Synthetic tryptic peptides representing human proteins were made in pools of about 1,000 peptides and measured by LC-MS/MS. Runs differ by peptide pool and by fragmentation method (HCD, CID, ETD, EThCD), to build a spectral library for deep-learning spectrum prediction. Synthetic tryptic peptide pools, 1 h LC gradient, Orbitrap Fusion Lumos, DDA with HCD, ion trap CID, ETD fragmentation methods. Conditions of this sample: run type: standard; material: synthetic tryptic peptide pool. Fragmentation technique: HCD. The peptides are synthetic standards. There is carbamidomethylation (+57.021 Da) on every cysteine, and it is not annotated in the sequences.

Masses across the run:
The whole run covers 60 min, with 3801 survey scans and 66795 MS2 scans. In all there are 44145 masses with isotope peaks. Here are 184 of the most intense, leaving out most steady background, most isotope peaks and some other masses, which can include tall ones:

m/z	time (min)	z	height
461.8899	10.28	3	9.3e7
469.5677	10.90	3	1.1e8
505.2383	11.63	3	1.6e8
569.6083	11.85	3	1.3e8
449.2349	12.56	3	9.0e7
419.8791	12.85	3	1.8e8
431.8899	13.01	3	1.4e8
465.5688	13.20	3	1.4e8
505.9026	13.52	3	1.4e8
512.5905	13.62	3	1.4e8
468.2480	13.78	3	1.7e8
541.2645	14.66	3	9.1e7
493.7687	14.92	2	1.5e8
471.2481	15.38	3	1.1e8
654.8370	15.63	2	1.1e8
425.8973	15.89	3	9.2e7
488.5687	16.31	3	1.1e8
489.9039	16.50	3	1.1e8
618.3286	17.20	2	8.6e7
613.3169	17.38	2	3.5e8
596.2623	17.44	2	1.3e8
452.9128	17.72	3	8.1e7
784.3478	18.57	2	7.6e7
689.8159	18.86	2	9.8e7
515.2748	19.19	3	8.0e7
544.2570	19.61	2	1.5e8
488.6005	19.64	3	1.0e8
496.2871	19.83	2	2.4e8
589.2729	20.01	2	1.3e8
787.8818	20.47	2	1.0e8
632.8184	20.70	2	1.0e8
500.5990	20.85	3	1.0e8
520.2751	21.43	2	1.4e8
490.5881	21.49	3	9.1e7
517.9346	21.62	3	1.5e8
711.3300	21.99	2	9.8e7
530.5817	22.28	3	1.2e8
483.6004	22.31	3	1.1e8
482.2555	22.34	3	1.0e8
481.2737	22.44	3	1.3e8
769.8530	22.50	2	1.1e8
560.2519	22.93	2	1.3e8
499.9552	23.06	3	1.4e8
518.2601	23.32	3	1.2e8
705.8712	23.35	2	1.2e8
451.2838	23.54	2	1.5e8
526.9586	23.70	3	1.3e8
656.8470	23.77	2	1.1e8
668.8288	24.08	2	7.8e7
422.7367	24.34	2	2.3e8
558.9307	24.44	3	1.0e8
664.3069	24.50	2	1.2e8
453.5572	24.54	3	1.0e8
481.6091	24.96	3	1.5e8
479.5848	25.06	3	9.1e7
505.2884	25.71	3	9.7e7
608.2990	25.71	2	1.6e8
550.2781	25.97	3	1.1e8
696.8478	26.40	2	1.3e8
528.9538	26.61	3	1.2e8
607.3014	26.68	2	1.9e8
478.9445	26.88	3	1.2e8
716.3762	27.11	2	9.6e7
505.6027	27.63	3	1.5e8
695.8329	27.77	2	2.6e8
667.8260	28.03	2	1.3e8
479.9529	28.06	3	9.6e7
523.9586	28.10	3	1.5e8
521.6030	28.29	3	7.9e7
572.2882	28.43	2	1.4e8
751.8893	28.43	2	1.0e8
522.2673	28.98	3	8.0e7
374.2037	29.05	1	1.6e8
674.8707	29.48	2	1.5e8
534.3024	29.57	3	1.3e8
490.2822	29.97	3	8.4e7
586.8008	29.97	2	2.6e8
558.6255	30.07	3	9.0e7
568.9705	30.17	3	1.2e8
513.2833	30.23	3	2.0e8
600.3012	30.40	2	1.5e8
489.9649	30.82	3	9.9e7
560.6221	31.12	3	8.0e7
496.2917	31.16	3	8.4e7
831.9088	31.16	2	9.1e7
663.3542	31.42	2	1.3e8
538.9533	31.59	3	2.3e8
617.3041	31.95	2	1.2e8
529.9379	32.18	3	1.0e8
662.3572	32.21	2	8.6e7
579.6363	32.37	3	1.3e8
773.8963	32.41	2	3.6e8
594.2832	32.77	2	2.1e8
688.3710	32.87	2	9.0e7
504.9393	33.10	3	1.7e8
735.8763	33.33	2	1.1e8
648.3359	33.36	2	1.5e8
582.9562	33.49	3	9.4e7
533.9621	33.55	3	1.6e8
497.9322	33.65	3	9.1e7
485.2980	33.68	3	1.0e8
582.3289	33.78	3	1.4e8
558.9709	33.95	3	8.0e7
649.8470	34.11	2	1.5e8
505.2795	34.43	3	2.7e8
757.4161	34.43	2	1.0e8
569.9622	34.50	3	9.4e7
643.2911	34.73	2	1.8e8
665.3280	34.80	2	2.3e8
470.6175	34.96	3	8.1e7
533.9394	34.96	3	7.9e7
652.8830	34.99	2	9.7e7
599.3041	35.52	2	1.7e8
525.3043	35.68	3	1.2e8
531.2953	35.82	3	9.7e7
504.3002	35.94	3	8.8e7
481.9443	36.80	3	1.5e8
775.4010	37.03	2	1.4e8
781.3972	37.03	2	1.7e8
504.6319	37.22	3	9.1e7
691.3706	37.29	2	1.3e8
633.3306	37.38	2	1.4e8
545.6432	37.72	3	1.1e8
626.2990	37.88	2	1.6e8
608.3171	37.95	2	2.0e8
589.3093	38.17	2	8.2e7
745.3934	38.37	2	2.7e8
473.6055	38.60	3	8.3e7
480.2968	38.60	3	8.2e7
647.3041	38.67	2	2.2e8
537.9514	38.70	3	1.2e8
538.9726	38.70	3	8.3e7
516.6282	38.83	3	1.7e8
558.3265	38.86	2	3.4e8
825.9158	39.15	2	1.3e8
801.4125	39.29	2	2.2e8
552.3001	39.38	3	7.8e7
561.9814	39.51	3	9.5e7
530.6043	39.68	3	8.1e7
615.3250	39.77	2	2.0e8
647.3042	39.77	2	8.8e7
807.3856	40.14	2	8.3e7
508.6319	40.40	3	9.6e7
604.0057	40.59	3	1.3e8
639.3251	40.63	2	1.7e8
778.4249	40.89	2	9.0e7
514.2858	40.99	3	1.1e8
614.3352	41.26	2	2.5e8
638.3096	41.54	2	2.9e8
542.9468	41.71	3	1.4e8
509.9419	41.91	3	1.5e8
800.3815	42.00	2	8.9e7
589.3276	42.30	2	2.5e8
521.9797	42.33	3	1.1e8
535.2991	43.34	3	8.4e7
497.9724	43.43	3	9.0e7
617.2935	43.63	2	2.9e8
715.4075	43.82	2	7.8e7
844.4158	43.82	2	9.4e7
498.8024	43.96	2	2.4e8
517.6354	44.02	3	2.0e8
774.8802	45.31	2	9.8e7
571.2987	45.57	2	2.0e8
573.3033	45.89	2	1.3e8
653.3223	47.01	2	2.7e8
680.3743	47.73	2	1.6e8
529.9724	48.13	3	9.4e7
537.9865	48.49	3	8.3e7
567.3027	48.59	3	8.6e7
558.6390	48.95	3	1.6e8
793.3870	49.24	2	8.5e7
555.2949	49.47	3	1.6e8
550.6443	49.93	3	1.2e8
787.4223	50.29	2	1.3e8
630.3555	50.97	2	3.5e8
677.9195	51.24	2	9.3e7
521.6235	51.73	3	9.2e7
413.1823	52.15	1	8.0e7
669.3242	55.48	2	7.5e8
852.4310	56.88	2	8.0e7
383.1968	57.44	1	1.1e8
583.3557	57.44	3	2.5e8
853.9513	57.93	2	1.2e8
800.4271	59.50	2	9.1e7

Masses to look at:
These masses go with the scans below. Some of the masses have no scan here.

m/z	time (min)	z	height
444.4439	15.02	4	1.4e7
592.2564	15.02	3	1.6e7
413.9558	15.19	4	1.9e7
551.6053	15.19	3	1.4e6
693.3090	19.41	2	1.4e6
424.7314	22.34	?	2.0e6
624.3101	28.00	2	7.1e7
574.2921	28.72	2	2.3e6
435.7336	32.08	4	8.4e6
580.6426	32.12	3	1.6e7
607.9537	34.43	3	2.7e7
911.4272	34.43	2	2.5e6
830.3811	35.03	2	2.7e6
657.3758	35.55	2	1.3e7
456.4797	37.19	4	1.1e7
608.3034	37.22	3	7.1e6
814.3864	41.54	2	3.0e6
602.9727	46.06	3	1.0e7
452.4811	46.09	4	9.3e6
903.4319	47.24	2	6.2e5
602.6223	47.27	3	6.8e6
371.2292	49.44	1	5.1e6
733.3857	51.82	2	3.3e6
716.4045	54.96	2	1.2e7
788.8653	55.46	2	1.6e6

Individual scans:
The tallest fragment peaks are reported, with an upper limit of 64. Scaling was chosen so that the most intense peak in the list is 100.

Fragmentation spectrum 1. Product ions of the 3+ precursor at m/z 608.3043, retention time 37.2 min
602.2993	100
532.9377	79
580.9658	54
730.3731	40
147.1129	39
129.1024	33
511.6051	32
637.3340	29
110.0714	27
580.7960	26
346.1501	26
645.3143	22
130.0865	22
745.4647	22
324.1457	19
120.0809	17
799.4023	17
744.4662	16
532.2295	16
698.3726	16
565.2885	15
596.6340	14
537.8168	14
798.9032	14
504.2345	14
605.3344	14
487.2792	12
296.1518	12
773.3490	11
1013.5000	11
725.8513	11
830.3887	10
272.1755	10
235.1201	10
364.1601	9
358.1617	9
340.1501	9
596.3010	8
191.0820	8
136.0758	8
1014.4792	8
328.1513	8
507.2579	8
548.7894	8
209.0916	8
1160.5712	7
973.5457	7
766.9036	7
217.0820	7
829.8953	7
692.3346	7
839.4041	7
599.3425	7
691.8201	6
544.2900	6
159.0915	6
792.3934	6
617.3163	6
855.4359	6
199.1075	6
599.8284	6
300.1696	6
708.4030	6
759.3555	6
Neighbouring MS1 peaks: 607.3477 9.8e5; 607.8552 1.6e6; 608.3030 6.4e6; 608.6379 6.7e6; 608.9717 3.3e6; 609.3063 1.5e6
Likeliest peptide: EPHWLFGTM(ox)ERYLK, 0.99
Fragment ions: 602.2993 = prec-18^3, 532.9377 = y12^3, 730.3731 = y11^2, 147.1129 = y1, 129.1024 = y1-18, 637.3340 = y10^2, 110.0714 = Imm-H, 580.7960 = y9^2, 346.1501 = b3-18, 645.3143 = b5-18, 130.0865 = y1-17, 324.1457 = int(HW), 120.0809 = Imm-F, 799.4023 = y12^2+i, 532.2295 = b4-18, 698.3726 = y11-64^2, 565.2885 = y13^3, 798.9032 = y12^2, 605.3344 = y10-64^2, 296.1518 = int(HW-28), 773.3490 = b12-18^2, 1013.5000 = y8, 830.3887 = b13-17^2, 272.1755 = int(WL-28), 235.1201 = int(PH), 364.1601 = b3, 136.0758 = Imm-Y, 507.2579 = y8^2, 548.7894 = y9-64^2, 209.0916 = b2-18, 1160.5712 = y9, 766.9036 = y12-64^2, 829.8953 = b13-18^2, 691.8201 = b11-18^2, 159.0915 = Imm-W, 855.4359 = y6, 199.1075 = a2, 300.1696 = int(WL), 708.4030 = y5

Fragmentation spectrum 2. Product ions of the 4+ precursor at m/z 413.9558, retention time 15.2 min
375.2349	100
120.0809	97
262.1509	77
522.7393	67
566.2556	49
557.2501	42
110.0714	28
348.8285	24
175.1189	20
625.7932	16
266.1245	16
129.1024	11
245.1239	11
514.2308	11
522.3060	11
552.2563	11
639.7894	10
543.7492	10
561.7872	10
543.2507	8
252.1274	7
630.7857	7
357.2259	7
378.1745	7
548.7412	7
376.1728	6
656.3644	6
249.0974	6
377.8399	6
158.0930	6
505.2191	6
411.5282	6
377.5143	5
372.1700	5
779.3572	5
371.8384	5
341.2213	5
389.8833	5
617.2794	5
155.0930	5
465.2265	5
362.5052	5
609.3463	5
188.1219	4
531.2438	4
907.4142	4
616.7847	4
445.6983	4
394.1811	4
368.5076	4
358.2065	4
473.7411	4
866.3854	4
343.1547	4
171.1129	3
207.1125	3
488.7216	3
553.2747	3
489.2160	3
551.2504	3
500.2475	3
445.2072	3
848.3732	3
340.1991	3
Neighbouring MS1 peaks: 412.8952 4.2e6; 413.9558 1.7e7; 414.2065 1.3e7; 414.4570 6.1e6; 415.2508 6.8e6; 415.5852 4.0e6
Likeliest peptide: HQQHQRGGDSFLSR, 0.99
Fragment ions: 375.2349 = y3, 120.0809 = Imm-F, 262.1509 = y2, 522.7393 = b9^2, 566.2556 = b10^2, 557.2501 = b10-18^2, 110.0714 = Imm-H, 348.8285 = b9^3, 175.1189 = y1, 266.1245 = b2, 245.1239 = y2-17, 522.3060 = y4, 639.7894 = b11^2, 561.7872 = y10^2, 630.7857 = b11-18^2, 357.2259 = y3-18, 378.1745 = b10^3+i, 376.1728 = b3-18, 249.0974 = b2-17, 377.8399 = b10^3, 158.0930 = y1-17, 465.2265 = b8^2, 188.1219 = y3^2, 531.2438 = b4, 394.1811 = b3, 358.2065 = y3-17, 553.2747 = y10-17^2

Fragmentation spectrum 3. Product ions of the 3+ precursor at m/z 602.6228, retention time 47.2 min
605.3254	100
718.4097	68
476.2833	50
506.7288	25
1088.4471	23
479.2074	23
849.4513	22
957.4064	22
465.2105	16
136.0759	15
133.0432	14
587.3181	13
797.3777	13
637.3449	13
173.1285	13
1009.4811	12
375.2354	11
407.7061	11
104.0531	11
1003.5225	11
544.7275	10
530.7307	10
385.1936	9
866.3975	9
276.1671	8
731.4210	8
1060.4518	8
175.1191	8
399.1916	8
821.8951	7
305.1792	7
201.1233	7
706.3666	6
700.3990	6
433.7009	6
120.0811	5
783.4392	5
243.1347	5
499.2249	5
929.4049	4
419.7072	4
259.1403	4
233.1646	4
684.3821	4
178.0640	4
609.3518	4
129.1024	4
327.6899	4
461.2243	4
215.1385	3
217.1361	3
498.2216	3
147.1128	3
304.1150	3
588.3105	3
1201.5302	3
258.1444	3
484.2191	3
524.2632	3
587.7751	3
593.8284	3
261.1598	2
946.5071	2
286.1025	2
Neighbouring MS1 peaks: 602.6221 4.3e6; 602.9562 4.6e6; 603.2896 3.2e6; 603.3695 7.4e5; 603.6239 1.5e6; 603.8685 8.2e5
Likeliest peptide: YGRFLCCMLETVTR, 0.99
Fragment ions: 605.3254 = y5, 718.4097 = y6, 476.2833 = y4, 1088.4471 = b8, 479.2074 = b7^2, 849.4513 = y7, 957.4064 = b7, 136.0759 = Imm-Y, 133.0432 = Imm-C(cam), 587.3181 = y5-18, 797.3777 = b6, 637.3449 = b5, 173.1285 = int(TV-28), 1009.4811 = y8, 375.2354 = y3, 104.0531 = Imm-M, 544.7275 = b8^2, 276.1671 = y2, 1060.4518 = a8, 175.1191 = y1, 399.1916 = b6^2, 821.8951 = y13^2, 201.1233 = int(TV), 700.3990 = y6-18, 120.0811 = Imm-F, 243.1347 = int(LE), 929.4049 = a7, 259.1403 = y2-17, 233.1646 = int(FL-28), 609.3518 = a5, 215.1385 = int(LE-28), 1201.5302 = b9, 524.2632 = b4, 261.1598 = int(FL)

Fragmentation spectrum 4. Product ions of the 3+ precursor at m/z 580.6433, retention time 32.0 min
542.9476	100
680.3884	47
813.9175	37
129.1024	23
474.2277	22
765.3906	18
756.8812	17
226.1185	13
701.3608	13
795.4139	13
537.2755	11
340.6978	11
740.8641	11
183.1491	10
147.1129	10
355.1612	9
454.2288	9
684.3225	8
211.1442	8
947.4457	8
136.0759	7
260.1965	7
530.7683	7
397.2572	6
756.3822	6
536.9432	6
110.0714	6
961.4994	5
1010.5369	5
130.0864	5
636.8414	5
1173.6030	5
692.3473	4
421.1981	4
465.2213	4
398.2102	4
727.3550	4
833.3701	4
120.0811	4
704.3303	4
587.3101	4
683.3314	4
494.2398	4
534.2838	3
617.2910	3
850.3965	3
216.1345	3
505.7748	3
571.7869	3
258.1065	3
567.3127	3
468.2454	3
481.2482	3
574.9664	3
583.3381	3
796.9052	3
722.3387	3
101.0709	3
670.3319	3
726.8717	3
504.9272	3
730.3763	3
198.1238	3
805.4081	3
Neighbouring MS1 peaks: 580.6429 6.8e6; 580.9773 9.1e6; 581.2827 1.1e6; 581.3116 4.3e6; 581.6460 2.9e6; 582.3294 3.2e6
Likeliest peptide: LPQEVYSKDPWHIK, 0.99
Fragment ions: 542.9476 = y13^3, 680.3884 = y5, 813.9175 = y13^2, 129.1024 = y1-18, 765.3906 = y12^2, 756.8812 = y12-17^2, 226.1185 = int(PQ), 701.3608 = y11^2, 795.4139 = y6, 340.6978 = y5^2, 740.8641 = b12^2, 183.1491 = a2, 147.1129 = y1, 355.1612 = int(PQE), 454.2288 = int(PQEV), 211.1442 = b2, 136.0759 = Imm-Y, 260.1965 = y2, 530.7683 = b9^2, 397.2572 = y3, 756.3822 = y12-18^2, 110.0714 = Imm-H, 1010.5369 = y8, 130.0864 = y1-17, 636.8414 = y10^2, 1173.6030 = y9, 421.1981 = int(PWH), 398.2102 = y6^2, 704.3303 = int(PQEVYS), 587.3101 = y9^2, 534.2838 = int(PWHI), 617.2910 = int(PQEVY), 216.1345 = int(SK), 505.7748 = y8^2, 258.1065 = int(QE), 567.3127 = b5, 468.2454 = b4, 574.9664 = prec-17^3, 583.3381 = y4, 101.0709 = Imm-Q, 730.3763 = b6, 198.1238 = int(PQ-28), 805.4081 = y13-17^2

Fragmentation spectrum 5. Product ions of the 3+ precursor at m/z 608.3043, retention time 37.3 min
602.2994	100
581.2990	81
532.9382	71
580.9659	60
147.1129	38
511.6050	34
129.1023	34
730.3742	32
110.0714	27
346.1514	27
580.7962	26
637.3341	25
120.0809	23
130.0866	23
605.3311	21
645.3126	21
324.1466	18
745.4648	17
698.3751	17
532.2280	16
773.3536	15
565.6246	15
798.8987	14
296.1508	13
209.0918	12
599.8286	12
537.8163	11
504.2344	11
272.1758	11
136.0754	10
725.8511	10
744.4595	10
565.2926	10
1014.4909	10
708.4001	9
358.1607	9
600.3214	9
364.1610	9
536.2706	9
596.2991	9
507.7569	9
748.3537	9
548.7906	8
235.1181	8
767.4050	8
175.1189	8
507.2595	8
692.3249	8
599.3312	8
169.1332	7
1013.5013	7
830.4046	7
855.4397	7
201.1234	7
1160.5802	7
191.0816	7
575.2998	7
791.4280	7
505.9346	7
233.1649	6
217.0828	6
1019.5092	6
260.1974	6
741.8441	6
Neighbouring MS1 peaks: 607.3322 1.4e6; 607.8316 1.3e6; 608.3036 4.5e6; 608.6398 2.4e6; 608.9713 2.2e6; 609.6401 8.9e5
The same precursor as scan 1 and at about the same time. Recurring here: scan 1's y8^2, y9, y9^2, y10^2, y11^2, y12^2, y12^3 and y13^3.
Likeliest peptide: EPHWLFGTM(ox)ERYLK, 0.99
Fragment ions: 602.2994 = prec-18^3, 532.9382 = y12^3, 147.1129 = y1, 129.1023 = y1-18, 730.3742 = y11^2, 110.0714 = Imm-H, 346.1514 = b3-18, 580.7962 = y9^2, 637.3341 = y10^2, 120.0809 = Imm-F, 130.0866 = y1-17, 605.3311 = y10-64^2, 645.3126 = b5-18, 324.1466 = int(HW), 698.3751 = y11-64^2, 532.2280 = b4-18, 773.3536 = b12-18^2, 565.6246 = y13^3+i, 798.8987 = y12^2, 296.1508 = int(HW-28), 209.0918 = b2-18, 136.0754 = Imm-Y, 565.2926 = y13^3, 708.4001 = y5, 364.1610 = b3, 507.7569 = y8^2+i, 548.7906 = y9-64^2, 235.1181 = int(PH), 507.2595 = y8^2, 1013.5013 = y8, 855.4397 = y6, 1160.5802 = y9, 260.1974 = y2

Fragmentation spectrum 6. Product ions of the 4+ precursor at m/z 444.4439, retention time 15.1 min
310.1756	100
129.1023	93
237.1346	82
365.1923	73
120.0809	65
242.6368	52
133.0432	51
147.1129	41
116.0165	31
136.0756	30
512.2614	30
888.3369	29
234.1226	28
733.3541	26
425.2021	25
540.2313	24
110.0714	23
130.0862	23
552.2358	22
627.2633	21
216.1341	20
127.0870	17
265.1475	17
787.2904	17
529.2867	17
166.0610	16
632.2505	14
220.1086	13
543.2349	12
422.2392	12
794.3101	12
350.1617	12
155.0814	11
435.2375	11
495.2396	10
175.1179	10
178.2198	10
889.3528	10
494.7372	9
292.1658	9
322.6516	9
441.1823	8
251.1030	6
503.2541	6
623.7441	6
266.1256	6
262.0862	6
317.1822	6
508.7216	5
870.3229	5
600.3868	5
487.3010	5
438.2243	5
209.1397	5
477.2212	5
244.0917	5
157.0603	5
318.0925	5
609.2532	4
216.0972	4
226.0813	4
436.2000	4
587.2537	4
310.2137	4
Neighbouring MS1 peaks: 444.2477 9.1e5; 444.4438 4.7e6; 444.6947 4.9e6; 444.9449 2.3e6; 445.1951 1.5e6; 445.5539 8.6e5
Likeliest peptide: VHQFCSKTCSDDYK, 0.99
Fragment ions: 310.1756 = y2, 129.1023 = y1-18, 237.1346 = b2, 365.1923 = b3, 120.0809 = Imm-F, 133.0432 = Imm-C(cam), 147.1129 = y1, 136.0756 = Imm-Y, 512.2614 = b4, 888.3369 = y7, 425.2021 = y3, 540.2313 = y4, 110.0714 = Imm-H, 130.0862 = y1-17, 552.2358 = y9^2, 627.2633 = y5, 216.1341 = int(SK), 787.2904 = y6, 632.2505 = y10^2, 543.2349 = y9-18^2, 495.2396 = b4-17, 889.3528 = y7+i, 494.7372 = b8^2, 292.1658 = y2-18, 623.7441 = y10-17^2, 266.1256 = int(HQ), 262.0862 = int(TC), 317.1822 = int(SKT), 508.7216 = y8^2, 870.3229 = y7-18, 209.1397 = a2, 318.0925 = int(SDD), 609.2532 = y5-18

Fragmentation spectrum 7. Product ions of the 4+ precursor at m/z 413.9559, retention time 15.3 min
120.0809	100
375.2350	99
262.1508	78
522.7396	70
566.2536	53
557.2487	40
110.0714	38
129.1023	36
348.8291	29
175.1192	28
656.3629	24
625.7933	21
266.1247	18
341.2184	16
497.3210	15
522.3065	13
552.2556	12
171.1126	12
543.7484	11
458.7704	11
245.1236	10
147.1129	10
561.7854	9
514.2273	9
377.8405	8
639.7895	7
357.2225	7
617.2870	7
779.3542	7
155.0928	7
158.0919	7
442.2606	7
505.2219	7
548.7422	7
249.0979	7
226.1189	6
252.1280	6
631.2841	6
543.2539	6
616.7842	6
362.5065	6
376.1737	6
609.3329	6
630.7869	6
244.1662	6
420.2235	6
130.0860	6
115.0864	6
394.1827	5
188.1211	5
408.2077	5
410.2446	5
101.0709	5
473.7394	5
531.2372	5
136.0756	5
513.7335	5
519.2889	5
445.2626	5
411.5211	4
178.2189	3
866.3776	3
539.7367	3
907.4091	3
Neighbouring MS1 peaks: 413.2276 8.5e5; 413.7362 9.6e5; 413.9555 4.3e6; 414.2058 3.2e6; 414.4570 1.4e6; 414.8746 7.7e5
The same precursor as scan 2 and at about the same time. The peaks in common include that scan's b10^3, b11^2, y1, y2, y3, y3^2, y4 and y10^2.
Likeliest peptide: HQQHQRGGDSFLSR, 0.99
Fragment ions: 120.0809 = Imm-F, 375.2350 = y3, 262.1508 = y2, 522.7396 = b9^2, 566.2536 = b10^2, 557.2487 = b10-18^2, 110.0714 = Imm-H, 348.8291 = b9^3, 175.1192 = y1, 266.1247 = b2, 522.3065 = y4, 245.1236 = y2-17, 561.7854 = y10^2, 377.8405 = b10^3, 639.7895 = b11^2, 357.2225 = y3-18, 158.0919 = y1-17, 249.0979 = b2-17, 631.2841 = b11-18^2+i, 376.1737 = b3-18, 609.3329 = y5, 630.7869 = b11-18^2, 394.1827 = b3, 188.1211 = y3^2, 408.2077 = b6^2, 101.0709 = Imm-Q, 531.2372 = b4, 513.7335 = b9-18^2

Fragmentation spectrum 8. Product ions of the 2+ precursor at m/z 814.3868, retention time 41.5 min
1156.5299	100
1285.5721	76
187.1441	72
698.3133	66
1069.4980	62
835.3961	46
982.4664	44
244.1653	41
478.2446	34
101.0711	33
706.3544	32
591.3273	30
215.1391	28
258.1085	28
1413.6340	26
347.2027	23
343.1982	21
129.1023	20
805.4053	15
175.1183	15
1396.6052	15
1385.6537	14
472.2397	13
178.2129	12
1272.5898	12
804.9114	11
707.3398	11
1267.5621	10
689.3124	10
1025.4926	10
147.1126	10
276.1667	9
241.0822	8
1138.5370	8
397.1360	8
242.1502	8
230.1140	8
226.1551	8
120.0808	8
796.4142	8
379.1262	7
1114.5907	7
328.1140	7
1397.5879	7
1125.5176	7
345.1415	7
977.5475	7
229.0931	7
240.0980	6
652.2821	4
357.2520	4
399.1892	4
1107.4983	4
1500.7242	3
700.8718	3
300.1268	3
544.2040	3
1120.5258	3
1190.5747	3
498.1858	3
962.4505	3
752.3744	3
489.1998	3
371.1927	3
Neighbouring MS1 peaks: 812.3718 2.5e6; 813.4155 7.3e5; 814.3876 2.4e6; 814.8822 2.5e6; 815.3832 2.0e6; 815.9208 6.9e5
Likeliest peptide: TLQESSFEDIMATR, 0.99
Fragment ions: 1156.5299 = y10, 1285.5721 = y11, 187.1441 = a2, 698.3133 = y12-18^2, 1069.4980 = y9, 835.3961 = y7, 982.4664 = y8, 478.2446 = y4, 101.0711 = Imm-Q, 706.3544 = y6, 591.3273 = y5, 215.1391 = b2, 258.1085 = int(QE), 1413.6340 = y12, 347.2027 = y3, 343.1982 = b3, 175.1183 = y1, 1396.6052 = y12-17, 472.2397 = b4, 1267.5621 = y11-18, 276.1667 = y2, 242.1502 = int(LQ), 230.1140 = int(QE-28), 120.0808 = Imm-F, 1397.5879 = y12-17+i, 345.1415 = int(QES), 240.0980 = int(QE-18), 489.1998 = int(EDIM), 371.1927 = int(LQE)

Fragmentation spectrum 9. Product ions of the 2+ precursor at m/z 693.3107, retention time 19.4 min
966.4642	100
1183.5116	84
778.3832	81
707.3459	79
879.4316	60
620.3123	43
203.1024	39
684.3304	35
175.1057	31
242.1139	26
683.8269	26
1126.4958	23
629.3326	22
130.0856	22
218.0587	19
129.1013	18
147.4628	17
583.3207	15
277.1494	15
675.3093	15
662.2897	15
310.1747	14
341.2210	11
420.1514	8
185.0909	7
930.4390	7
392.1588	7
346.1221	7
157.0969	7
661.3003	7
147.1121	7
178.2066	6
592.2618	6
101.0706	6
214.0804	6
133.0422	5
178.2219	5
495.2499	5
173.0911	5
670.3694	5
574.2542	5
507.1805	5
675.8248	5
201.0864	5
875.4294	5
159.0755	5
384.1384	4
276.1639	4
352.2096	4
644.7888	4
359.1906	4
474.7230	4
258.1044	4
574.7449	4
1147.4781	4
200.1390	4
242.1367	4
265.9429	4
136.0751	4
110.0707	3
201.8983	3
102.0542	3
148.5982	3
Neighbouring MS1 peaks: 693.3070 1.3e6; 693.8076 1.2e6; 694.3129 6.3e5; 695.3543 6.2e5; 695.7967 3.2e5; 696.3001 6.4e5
Likeliest peptide: TTGCSTASGRTWT, 0.99
Fragment ions: 966.4642 = y9, 1183.5116 = y11, 778.3832 = y7, 707.3459 = y6, 879.4316 = y8, 620.3123 = y5, 203.1024 = b2, 175.1057 = a2, 242.1139 = b3-18, 1126.4958 = y10, 218.0587 = int(GC), 420.1514 = b4, 185.0909 = b2-18, 392.1588 = a4, 592.2618 = y11^2, 133.0422 = Imm-C(cam), 173.0911 = int(TA), 507.1805 = b5, 159.0755 = int(TG), 102.0542 = y1-18

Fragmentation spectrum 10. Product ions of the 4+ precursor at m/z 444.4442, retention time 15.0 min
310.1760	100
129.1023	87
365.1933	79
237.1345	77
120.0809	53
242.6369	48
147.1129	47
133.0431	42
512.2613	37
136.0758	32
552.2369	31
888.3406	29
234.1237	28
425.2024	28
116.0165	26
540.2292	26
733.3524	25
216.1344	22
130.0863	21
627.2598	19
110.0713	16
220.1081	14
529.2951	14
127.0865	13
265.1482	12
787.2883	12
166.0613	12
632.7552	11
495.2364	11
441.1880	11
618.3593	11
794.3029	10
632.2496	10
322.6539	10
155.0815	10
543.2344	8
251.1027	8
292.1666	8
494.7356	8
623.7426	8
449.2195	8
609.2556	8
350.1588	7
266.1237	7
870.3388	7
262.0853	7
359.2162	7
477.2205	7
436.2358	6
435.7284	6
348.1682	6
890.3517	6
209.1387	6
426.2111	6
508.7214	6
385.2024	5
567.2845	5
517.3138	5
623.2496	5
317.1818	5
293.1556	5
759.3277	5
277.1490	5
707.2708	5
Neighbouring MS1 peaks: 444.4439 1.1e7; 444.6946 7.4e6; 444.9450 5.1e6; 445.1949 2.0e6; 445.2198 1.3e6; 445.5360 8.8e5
Same precursor as scan 6 and at about the same time. Shared peaks include that scan's y3, y4, y5, y6, y7, y8^2, y9^2 and y10^2.
Likeliest peptide: VHQFCSKTCSDDYK, 0.99
Fragment ions: 310.1760 = y2, 129.1023 = y1-18, 365.1933 = b3, 237.1345 = b2, 120.0809 = Imm-F, 147.1129 = y1, 133.0431 = Imm-C(cam), 512.2613 = b4, 136.0758 = Imm-Y, 552.2369 = y9^2, 888.3406 = y7, 425.2024 = y3, 540.2292 = y4, 216.1344 = int(SK), 130.0863 = y1-17, 627.2598 = y5, 110.0713 = Imm-H, 787.2883 = y6, 632.7552 = y10^2+i, 495.2364 = b4-17, 632.2496 = y10^2, 543.2344 = y9-18^2, 292.1666 = y2-18, 494.7356 = b8^2, 623.7426 = y10-17^2, 609.2556 = y5-18, 266.1237 = int(HQ), 262.0853 = int(TC), 348.1682 = b3-17, 209.1387 = a2, 426.2111 = y3+i, 508.7214 = y8^2, 623.2496 = y10-18^2, 317.1818 = int(SKT), 759.3277 = b6

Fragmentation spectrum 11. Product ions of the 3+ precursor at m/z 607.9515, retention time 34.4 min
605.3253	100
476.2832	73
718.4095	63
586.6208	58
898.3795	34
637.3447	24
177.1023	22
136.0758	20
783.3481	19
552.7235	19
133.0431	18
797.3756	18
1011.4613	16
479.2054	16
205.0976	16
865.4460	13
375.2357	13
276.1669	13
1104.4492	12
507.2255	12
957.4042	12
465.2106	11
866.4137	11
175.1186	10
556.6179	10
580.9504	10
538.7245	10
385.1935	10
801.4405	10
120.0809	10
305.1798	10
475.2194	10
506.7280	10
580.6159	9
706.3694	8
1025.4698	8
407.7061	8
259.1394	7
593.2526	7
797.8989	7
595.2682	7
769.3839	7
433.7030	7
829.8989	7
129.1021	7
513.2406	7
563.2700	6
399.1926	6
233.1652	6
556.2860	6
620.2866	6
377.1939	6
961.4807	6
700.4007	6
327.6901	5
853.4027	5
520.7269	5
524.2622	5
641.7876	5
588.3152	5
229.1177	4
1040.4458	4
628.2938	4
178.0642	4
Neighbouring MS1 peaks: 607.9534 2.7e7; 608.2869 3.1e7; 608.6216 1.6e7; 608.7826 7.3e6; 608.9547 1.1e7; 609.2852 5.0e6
Relative to scan 3, the neutral mass is about 15.99 Da heavier. Recurring here: that scan's b7, b7^2, y1, y2, y3, y4, y5 and y6. Moved by the same mass, divided by the ion's charge: scan 3's b8 to 1104.4492, b8^2 to 552.7235, y7 to 865.4460, y8 to 1025.4698, y13^2 to 829.8989.
Likeliest peptide: YGRFLCCM(ox)LETVTR, 0.99
Fragment ions: 605.3253 = y5, 476.2832 = y4, 718.4095 = y6, 586.6208 = prec-64^3, 637.3447 = b5, 136.0758 = Imm-Y, 552.7235 = b8^2, 133.0431 = Imm-C(cam), 797.3756 = b6, 479.2054 = b7^2, 865.4460 = y7, 375.2357 = y3, 276.1669 = y2, 1104.4492 = b8, 957.4042 = b7, 175.1186 = y1, 801.4405 = y7-64, 120.0809 = Imm-F, 1025.4698 = y8, 259.1394 = y2-17, 593.2526 = y9^2, 797.8989 = y13-64^2, 769.3839 = a6, 829.8989 = y13^2, 513.2406 = y8^2, 399.1926 = b6^2, 377.1939 = b3, 961.4807 = y8-64, 700.4007 = y6-18, 524.2622 = b4, 1040.4458 = b8-64

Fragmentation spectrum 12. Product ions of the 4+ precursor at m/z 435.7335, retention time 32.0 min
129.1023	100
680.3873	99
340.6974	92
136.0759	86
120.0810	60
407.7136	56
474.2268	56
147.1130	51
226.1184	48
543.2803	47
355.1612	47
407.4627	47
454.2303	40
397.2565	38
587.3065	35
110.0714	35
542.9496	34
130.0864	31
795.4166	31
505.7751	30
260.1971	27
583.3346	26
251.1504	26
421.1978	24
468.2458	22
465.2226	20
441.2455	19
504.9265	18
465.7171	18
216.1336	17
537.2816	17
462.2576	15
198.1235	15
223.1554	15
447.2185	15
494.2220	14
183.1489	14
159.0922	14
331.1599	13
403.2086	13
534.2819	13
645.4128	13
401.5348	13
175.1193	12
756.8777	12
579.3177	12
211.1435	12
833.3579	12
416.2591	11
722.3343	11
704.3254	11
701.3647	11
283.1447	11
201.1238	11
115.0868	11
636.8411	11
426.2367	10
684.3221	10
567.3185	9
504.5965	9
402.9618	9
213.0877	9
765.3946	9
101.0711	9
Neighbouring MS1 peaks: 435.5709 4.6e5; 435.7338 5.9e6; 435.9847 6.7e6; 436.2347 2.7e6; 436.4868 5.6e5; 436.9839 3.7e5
The same neutral mass as scan 4, in a different charge state and at about the same time. The peaks in common include scan 4's y5^2, y6, y8^2, y9^2, y10^2, y11^2, y12^2 and y13^3.
Likeliest peptide: LPQEVYSKDPWHIK, 0.99
Fragment ions: 129.1023 = y1-18, 680.3873 = y5, 340.6974 = y5^2, 136.0759 = Imm-Y, 407.7136 = y13^4+i, 147.1130 = y1, 226.1184 = int(PQ), 543.2803 = y13^3+i, 355.1612 = int(PQE), 407.4627 = y13^4, 454.2303 = int(PQEV), 397.2565 = y3, 587.3065 = y9^2, 110.0714 = Imm-H, 542.9496 = y13^3, 130.0864 = y1-17, 795.4166 = y6, 505.7751 = y8^2, 260.1971 = y2, 583.3346 = y4, 251.1504 = int(HI), 421.1978 = int(PWH), 468.2458 = b4, 216.1336 = int(SK), 462.2576 = y7^2, 198.1235 = int(PQ-28), 223.1554 = int(HI-28), 494.2220 = int(YSKD), 183.1489 = a2, 159.0922 = Imm-W, 331.1599 = int(SKD), 534.2819 = int(PWHI), 756.8777 = y12-17^2, 211.1435 = b2, 704.3254 = int(PQEVYS), 701.3647 = y11^2, 636.8411 = y10^2, 567.3185 = b5, 213.0877 = int(DP), 765.3946 = y12^2, 101.0711 = Imm-Q

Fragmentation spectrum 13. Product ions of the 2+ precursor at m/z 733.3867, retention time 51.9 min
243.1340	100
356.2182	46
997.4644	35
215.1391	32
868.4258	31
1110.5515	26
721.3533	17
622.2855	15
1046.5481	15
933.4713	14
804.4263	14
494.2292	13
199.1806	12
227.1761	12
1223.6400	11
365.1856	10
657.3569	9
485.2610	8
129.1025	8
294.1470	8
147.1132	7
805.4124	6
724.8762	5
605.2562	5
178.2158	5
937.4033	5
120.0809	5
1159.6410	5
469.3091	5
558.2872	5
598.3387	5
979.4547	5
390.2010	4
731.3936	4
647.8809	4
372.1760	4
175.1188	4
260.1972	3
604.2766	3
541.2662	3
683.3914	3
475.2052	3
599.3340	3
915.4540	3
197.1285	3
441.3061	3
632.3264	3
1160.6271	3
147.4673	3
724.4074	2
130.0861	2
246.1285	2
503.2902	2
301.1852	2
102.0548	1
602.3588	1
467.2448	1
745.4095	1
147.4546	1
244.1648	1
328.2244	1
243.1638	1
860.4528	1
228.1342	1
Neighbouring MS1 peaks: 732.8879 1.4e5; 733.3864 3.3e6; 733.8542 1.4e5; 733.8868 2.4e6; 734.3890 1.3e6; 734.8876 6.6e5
Likeliest peptide: LEILEFVQEAM(ox)K, 0.99
Fragment ions: 243.1340 = b2, 356.2182 = b3, 997.4644 = y8, 215.1391 = a2, 868.4258 = y7, 1110.5515 = y9, 721.3533 = y6, 622.2855 = y5, 1046.5481 = y9-64, 933.4713 = y8-64, 804.4263 = y7-64, 494.2292 = y4, 199.1806 = int(IL-28), 227.1761 = int(IL), 1223.6400 = y10, 365.1856 = y3, 657.3569 = y6-64, 485.2610 = int(EILE), 129.1025 = y1-18, 294.1470 = y2, 147.1132 = y1, 724.8762 = prec-17^2, 605.2562 = y5-17, 120.0809 = Imm-F, 1159.6410 = y10-64, 469.3091 = b4, 558.2872 = y5-64, 598.3387 = b5, 979.4547 = y8-18, 390.2010 = int(LEF), 604.2766 = y5-18, 599.3340 = b5+i, 441.3061 = a4, 1160.6271 = y10-64+i, 130.0861 = y1-17, 503.2902 = int(ILEF), 301.1852 = y3-64, 102.0548 = Imm-E, 745.4095 = b6, 328.2244 = a3, 228.1342 = int(VQ)

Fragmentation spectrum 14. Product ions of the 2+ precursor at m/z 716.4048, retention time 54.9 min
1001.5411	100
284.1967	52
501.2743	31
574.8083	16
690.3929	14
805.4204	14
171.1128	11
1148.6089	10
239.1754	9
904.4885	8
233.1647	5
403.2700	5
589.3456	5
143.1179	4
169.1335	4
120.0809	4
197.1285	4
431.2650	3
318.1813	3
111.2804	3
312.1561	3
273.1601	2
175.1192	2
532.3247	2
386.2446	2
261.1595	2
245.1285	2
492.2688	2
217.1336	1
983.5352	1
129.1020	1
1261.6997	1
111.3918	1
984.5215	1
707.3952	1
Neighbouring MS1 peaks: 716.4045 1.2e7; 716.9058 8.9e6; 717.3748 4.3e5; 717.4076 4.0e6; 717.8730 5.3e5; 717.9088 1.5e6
Likeliest peptide: GLLFPVDTRGPFI, 0.99
Fragment ions: 1001.5411 = y9, 284.1967 = b3, 501.2743 = y9^2, 574.8083 = y10^2, 690.3929 = y6, 805.4204 = y7, 171.1128 = b2, 1148.6089 = y10, 904.4885 = y8, 403.2700 = a4, 589.3456 = y5, 143.1179 = a2, 169.1335 = int(PV-28), 120.0809 = Imm-F, 197.1285 = int(PV), 431.2650 = b4, 312.1561 = int(PVD), 261.1595 = y2-18, 245.1285 = int(FP), 492.2688 = y9-18^2, 217.1336 = int(FP-28), 983.5352 = y9-18, 1261.6997 = y11, 984.5215 = y9-17, 707.3952 = prec-18^2

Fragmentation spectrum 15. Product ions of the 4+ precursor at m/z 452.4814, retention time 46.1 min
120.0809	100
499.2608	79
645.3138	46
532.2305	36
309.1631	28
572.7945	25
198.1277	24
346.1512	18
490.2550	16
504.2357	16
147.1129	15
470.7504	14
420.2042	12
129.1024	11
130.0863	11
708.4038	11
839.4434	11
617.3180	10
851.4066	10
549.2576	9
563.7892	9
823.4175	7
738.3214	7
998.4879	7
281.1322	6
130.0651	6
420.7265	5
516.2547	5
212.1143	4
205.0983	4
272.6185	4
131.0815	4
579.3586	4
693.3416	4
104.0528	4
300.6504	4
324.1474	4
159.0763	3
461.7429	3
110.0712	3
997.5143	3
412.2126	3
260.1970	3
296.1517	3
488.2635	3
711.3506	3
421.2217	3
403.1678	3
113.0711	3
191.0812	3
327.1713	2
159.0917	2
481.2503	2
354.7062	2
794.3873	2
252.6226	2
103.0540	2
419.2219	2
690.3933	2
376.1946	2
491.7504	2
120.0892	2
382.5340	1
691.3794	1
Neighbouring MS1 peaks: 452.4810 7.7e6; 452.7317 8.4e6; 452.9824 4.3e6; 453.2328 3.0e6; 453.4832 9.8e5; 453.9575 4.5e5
Against scan 1, the neutral mass is about 15.99 Da lighter. Shared peaks include scan 1's y1 and y5. Moved by the same mass, divided by the ion's charge: that scan's y6 to 839.4434, y8 to 997.5143, y8^2 to 499.2608, y9^2 to 572.7945.
Likeliest peptide: EPHWLFGTMERYLK, 0.99
Fragment ions: 120.0809 = Imm-F, 499.2608 = y8^2, 645.3138 = b5-18, 532.2305 = b4-18, 572.7945 = y9^2, 346.1512 = b3-18, 490.2550 = y8-18^2, 147.1129 = y1, 470.7504 = y7^2, 129.1024 = y1-18, 130.0863 = y1-17, 708.4038 = y5, 839.4434 = y6, 563.7892 = y9-18^2, 205.0983 = int(FG), 131.0815 = int(GT-28), 579.3586 = y4, 104.0528 = Imm-M, 324.1474 = int(HW), 159.0763 = int(GT), 461.7429 = y7-18^2, 110.0712 = Imm-H, 997.5143 = y8, 260.1970 = y2, 296.1517 = int(HW-28), 159.0917 = Imm-W, 354.7062 = y5^2, 690.3933 = y5-18, 691.3794 = y5-17

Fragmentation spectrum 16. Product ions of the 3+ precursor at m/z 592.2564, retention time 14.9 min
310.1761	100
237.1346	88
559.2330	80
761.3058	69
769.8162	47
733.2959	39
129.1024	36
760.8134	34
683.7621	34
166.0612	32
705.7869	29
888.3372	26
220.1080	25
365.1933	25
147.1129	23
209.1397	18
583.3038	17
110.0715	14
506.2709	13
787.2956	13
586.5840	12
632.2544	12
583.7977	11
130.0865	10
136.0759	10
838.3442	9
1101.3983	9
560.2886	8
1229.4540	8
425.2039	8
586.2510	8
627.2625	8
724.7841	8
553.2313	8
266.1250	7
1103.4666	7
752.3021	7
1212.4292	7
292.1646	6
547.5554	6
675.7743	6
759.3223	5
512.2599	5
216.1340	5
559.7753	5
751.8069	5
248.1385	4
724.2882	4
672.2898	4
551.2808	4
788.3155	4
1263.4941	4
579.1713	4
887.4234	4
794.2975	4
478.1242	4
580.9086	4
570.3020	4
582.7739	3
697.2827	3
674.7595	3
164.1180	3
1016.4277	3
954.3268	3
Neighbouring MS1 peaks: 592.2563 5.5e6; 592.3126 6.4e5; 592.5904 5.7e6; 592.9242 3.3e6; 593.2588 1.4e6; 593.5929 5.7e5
The same neutral mass as scan 10, at another charge and at about the same time. Shared peaks include scan 10's b6, y1, y2, y3, y5, y6, y7 and y10^2.
Likeliest peptide: VHQFCSKTCSDDYK, 0.99
Fragment ions: 310.1761 = y2, 237.1346 = b2, 559.2330 = y13^3, 761.3058 = y12-17^2, 769.8162 = y12^2, 733.2959 = b12^2, 129.1024 = y1-18, 760.8134 = y12-18^2, 705.7869 = y11^2, 888.3372 = y7, 365.1933 = b3, 147.1129 = y1, 209.1397 = a2, 110.0715 = Imm-H, 787.2956 = y6, 586.5840 = prec-17^3, 632.2544 = y10^2, 130.0865 = y1-17, 136.0759 = Imm-Y, 838.3442 = y13^2, 425.2039 = y3, 586.2510 = prec-18^3, 627.2625 = y5, 724.7841 = b12-17^2, 266.1250 = int(HQ), 1103.4666 = y9, 292.1646 = y2-18, 675.7743 = b11^2, 759.3223 = b6, 512.2599 = b4, 216.1340 = int(SK), 724.2882 = b12-18^2, 672.2898 = b5, 1263.4941 = y10, 887.4234 = b7, 478.1242 = int(CSDD), 697.2827 = y11-17^2, 1016.4277 = y8

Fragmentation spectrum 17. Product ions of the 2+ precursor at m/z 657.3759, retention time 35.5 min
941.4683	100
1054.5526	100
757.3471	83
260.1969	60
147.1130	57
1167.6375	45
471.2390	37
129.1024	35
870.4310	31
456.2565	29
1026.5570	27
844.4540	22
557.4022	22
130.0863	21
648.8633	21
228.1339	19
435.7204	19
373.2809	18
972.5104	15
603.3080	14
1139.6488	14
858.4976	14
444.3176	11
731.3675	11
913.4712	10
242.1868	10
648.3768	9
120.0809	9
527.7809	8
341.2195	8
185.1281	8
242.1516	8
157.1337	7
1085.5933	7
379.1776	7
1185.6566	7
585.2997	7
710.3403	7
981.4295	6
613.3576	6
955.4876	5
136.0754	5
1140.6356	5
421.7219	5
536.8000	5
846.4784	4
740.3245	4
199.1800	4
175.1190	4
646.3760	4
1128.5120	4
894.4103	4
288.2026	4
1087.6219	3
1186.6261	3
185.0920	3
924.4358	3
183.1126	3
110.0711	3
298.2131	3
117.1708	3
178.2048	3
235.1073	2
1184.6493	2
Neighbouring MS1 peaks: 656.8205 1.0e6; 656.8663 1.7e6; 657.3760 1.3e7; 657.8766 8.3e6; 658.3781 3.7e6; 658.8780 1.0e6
Likeliest peptide: RALDEGDIALLK, 0.99
Fragment ions: 941.4683 = b9, 1054.5526 = b10, 757.3471 = b7, 260.1969 = y2, 147.1130 = y1, 1167.6375 = b11, 471.2390 = b9^2, 129.1024 = y1-18, 870.4310 = b8, 456.2565 = b4, 1026.5570 = a10, 557.4022 = y5, 130.0863 = y1-17, 648.8633 = prec-17^2, 435.7204 = b8^2, 373.2809 = y3, 1139.6488 = a11, 858.4976 = y8, 444.3176 = y4, 913.4712 = a9, 242.1868 = y2-18, 527.7809 = b10^2, 185.1281 = int(AL), 157.1337 = int(AL-28), 379.1776 = b7^2, 585.2997 = b5, 1140.6356 = a11+i, 740.3245 = b7-17, 924.4358 = b9-17, 298.2131 = int(IAL)

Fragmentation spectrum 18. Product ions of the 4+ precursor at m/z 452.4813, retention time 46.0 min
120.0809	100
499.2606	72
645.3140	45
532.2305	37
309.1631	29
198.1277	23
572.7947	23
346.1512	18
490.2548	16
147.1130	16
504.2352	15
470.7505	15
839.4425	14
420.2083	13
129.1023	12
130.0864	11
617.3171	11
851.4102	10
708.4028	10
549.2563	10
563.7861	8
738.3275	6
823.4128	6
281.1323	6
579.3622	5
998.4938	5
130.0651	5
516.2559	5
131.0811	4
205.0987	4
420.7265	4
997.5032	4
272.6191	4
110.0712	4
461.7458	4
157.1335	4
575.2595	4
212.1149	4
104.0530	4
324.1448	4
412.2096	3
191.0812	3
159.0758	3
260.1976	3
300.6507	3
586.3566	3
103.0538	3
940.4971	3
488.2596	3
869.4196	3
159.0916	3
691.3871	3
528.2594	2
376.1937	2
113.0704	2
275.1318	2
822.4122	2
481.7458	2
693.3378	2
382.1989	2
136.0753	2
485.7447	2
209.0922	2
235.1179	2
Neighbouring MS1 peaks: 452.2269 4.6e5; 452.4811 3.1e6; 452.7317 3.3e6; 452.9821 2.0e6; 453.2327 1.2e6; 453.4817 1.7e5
The same precursor as scan 15 and at about the same time. The peaks in common include scan 15's y1, y2, y4, y5, y6, y7^2, y8^2 and y9^2.
Likeliest peptide: EPHWLFGTMERYLK, 0.99
Fragment ions: 120.0809 = Imm-F, 499.2606 = y8^2, 645.3140 = b5-18, 532.2305 = b4-18, 572.7947 = y9^2, 346.1512 = b3-18, 490.2548 = y8-18^2, 147.1130 = y1, 470.7505 = y7^2, 839.4425 = y6, 129.1023 = y1-18, 130.0864 = y1-17, 708.4028 = y5, 563.7861 = y9-18^2, 579.3622 = y4, 131.0811 = int(GT-28), 205.0987 = int(FG), 110.0712 = Imm-H, 461.7458 = y7-18^2, 104.0530 = Imm-M, 324.1448 = int(HW), 159.0758 = int(GT), 260.1976 = y2, 940.4971 = y7, 159.0916 = Imm-W, 822.4122 = y6-17, 382.1989 = y9^3, 136.0753 = Imm-Y, 209.0922 = b2-18, 235.1179 = int(PH)

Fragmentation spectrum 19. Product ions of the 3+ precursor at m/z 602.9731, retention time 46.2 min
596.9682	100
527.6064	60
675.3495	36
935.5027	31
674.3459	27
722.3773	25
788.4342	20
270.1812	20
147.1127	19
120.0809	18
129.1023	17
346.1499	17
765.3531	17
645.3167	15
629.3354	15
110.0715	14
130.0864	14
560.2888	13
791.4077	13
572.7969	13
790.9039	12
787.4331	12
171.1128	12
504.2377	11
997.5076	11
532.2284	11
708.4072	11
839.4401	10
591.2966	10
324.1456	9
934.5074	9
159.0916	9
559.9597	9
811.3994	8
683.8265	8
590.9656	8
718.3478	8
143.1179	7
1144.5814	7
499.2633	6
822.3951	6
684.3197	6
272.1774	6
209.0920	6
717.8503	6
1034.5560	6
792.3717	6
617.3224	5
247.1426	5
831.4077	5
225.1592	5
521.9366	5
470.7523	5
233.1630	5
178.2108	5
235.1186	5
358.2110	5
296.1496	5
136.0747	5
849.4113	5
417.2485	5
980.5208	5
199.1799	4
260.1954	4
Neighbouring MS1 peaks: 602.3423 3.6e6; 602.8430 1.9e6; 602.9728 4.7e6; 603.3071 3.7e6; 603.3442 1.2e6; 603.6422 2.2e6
The same neutral mass as scan 15, at another charge and at about the same time. Recurring here: scan 15's y1, y2, y5, y6, y7^2, y8, y8^2 and y9^2.
Likeliest peptide: EPHWLFGTMERYLK, 0.99
Fragment ions: 596.9682 = prec-18^3, 527.6064 = y12^3, 722.3773 = y11^2, 147.1127 = y1, 120.0809 = Imm-F, 129.1023 = y1-18, 346.1499 = b3-18, 765.3531 = b12-18^2, 645.3167 = b5-18, 629.3354 = y10^2, 110.0715 = Imm-H, 130.0864 = y1-17, 560.2888 = y13^3+i, 791.4077 = y12^2+i, 572.7969 = y9^2, 790.9039 = y12^2, 997.5076 = y8, 532.2284 = b4-18, 708.4072 = y5, 839.4401 = y6, 324.1456 = int(HW), 159.0916 = Imm-W, 559.9597 = y13^3, 683.8265 = b11-18^2, 1144.5814 = y9, 499.2633 = y8^2, 822.3951 = y6-17, 684.3197 = b11-17^2, 209.0920 = b2-18, 792.3717 = b6-18, 470.7523 = y7^2, 235.1186 = int(PH), 296.1496 = int(HW-28), 136.0747 = Imm-Y, 849.4113 = b7-18, 260.1954 = y2

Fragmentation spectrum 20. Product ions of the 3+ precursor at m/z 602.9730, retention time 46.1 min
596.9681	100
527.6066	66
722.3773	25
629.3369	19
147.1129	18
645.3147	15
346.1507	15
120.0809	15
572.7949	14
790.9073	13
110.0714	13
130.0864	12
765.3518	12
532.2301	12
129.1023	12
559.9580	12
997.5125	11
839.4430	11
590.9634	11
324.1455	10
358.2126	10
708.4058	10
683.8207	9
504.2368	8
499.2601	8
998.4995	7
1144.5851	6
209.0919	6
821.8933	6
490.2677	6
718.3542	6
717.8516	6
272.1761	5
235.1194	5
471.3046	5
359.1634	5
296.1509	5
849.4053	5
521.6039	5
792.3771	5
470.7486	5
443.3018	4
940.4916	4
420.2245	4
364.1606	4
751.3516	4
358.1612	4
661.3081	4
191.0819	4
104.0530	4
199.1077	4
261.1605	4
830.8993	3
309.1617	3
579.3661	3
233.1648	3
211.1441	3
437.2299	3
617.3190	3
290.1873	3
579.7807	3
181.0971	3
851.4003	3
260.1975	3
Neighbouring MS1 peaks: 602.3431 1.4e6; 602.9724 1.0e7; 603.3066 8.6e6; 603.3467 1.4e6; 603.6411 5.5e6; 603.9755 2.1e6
The same precursor as scan 19 and at about the same time. Recurring here: that scan's y8^2, y9, y9^2, y10^2, y11^2, y12^2, y12^3 and y13^3.
Likeliest peptide: EPHWLFGTMERYLK, 0.99
Fragment ions: 596.9681 = prec-18^3, 527.6066 = y12^3, 722.3773 = y11^2, 629.3369 = y10^2, 147.1129 = y1, 645.3147 = b5-18, 346.1507 = b3-18, 120.0809 = Imm-F, 572.7949 = y9^2, 790.9073 = y12^2, 110.0714 = Imm-H, 130.0864 = y1-17, 765.3518 = b12-18^2, 532.2301 = b4-18, 129.1023 = y1-18, 559.9580 = y13^3, 997.5125 = y8, 839.4430 = y6, 324.1455 = int(HW), 708.4058 = y5, 683.8207 = b11-18^2, 499.2601 = y8^2, 998.4995 = y8+i, 1144.5851 = y9, 209.0919 = b2-18, 821.8933 = b13-18^2, 235.1194 = int(PH), 296.1509 = int(HW-28), 849.4053 = b7-18, 792.3771 = b6-18, 470.7486 = y7^2, 940.4916 = y7, 420.2245 = y6^2, 364.1606 = b3, 104.0530 = Imm-M, 199.1077 = a2, 261.1605 = int(LF), 830.8993 = b13^2, 579.3661 = y4, 233.1648 = int(LF-28), 437.2299 = int(HWL), 290.1873 = y4^2, 260.1975 = y2

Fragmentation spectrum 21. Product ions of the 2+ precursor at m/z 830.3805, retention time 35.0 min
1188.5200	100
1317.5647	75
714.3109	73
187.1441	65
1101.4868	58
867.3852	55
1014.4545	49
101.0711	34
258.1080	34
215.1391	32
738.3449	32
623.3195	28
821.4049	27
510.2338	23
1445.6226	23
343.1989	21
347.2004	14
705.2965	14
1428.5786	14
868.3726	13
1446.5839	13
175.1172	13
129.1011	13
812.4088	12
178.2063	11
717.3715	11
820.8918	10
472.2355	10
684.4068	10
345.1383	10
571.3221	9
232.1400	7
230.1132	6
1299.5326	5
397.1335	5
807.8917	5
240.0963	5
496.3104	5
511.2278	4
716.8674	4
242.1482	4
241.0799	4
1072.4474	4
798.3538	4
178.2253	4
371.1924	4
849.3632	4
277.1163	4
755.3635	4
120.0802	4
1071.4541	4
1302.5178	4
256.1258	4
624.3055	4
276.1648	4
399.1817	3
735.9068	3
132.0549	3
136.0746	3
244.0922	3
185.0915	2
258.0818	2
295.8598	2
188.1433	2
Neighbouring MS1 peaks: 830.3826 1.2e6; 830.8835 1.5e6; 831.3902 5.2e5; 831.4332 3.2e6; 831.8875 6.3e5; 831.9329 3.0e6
Relative to scan 8, the neutral mass is about 31.99 Da heavier. The peaks in common include that scan's b2, b3, b4, y1, y2 and y3. Shifted by that mass: that scan's y4 to 510.2338, y5 to 623.3195, y6 to 738.3449, y7 to 867.3852, y8 to 1014.4545.
Likeliest peptide: TLQESSFEDIM(diox)ATR, 0.90
Fragment ions: 1188.5200 = y10, 1317.5647 = y11, 714.3109 = y12-18^2, 187.1441 = a2, 1101.4868 = y9, 867.3852 = y7, 1014.4545 = y8, 101.0711 = Imm-Q, 258.1080 = int(QE), 215.1391 = b2, 738.3449 = y6, 623.3195 = y5, 510.2338 = y4, 1445.6226 = y12, 343.1989 = b3, 347.2004 = y3, 1428.5786 = y12-17, 175.1172 = y1, 472.2355 = b4, 345.1383 = int(QES), 230.1132 = int(QE-28), 240.0963 = int(QE-18), 242.1482 = int(LQ), 371.1924 = int(LQE), 277.1163 = int(FE), 120.0802 = Imm-F, 276.1648 = y2

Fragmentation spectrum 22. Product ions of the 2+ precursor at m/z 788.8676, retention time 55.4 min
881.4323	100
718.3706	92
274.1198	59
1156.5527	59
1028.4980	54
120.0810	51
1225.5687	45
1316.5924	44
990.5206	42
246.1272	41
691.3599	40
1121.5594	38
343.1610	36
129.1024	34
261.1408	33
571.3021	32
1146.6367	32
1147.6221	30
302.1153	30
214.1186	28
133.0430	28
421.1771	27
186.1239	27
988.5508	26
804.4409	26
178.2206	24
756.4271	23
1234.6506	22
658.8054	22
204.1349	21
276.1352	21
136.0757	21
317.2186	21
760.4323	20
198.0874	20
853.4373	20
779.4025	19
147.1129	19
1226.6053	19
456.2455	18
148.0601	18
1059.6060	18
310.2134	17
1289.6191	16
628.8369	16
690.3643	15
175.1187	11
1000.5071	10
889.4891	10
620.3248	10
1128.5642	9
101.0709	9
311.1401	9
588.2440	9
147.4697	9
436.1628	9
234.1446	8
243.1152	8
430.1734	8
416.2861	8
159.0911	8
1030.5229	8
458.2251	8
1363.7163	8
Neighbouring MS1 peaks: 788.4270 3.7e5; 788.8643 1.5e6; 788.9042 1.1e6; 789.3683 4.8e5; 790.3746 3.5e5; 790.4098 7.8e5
Likeliest peptide: RDWLFYFQCIE, 0.99
Fragment ions: 881.4323 = b6, 718.3706 = b5, 1156.5527 = b8, 1028.4980 = b7, 120.0810 = Imm-F, 1316.5924 = b9, 261.1408 = y2, 571.3021 = b4, 133.0430 = Imm-C(cam), 421.1771 = y3, 658.8054 = b9^2, 136.0757 = Imm-Y, 853.4373 = a6, 148.0601 = y1, 690.3643 = a5, 1000.5071 = a7, 1128.5642 = a8, 101.0709 = Imm-Q, 436.1628 = int(FQC), 159.0911 = Imm-W, 458.2251 = b3

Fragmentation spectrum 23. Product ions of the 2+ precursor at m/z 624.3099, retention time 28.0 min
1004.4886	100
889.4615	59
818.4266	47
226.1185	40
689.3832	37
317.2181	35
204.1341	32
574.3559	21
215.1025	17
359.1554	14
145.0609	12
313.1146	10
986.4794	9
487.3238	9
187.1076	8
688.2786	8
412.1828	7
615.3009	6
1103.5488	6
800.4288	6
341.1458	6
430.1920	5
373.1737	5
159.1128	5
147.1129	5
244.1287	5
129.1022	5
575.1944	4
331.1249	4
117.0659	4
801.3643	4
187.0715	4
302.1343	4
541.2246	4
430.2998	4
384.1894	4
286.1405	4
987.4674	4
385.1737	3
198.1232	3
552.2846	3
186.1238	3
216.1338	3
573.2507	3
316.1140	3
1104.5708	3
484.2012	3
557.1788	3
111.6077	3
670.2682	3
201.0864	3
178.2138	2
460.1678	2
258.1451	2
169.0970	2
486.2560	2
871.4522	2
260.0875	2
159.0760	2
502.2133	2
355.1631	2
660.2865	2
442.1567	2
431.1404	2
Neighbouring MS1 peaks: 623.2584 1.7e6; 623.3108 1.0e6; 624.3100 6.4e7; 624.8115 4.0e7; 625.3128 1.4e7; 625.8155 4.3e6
Likeliest peptide: not identified

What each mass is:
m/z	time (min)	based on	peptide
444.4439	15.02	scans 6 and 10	VHQFCSKTCSDDYK
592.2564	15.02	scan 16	VHQFCSKTCSDDYK
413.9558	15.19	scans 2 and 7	HQQHQRGGDSFLSR
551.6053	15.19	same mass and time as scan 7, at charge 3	HQQHQRGGDSFLSR
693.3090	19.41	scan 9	TTGCSTASGRTWT
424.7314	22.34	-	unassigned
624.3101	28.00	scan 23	unassigned
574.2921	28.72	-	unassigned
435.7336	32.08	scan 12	LPQEVYSKDPWHIK
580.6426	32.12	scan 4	LPQEVYSKDPWHIK
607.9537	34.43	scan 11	YGRFLCCM(ox)LETVTR
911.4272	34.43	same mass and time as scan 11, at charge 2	YGRFLCCM(ox)LETVTR
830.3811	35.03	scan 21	TLQESSFEDIM(diox)ATR
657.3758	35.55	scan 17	RALDEGDIALLK
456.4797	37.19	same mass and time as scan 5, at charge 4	EPHWLFGTM(ox)ERYLK
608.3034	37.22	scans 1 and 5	EPHWLFGTM(ox)ERYLK
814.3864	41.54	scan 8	TLQESSFEDIMATR
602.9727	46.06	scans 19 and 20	EPHWLFGTMERYLK
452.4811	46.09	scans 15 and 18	EPHWLFGTMERYLK
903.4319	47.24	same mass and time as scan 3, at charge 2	YGRFLCCMLETVTR
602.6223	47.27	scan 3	YGRFLCCMLETVTR
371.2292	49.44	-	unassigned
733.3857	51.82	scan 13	LEILEFVQEAM(ox)K
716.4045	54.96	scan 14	GLLFPVDTRGPFI
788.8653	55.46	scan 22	RDWLFYFQCIE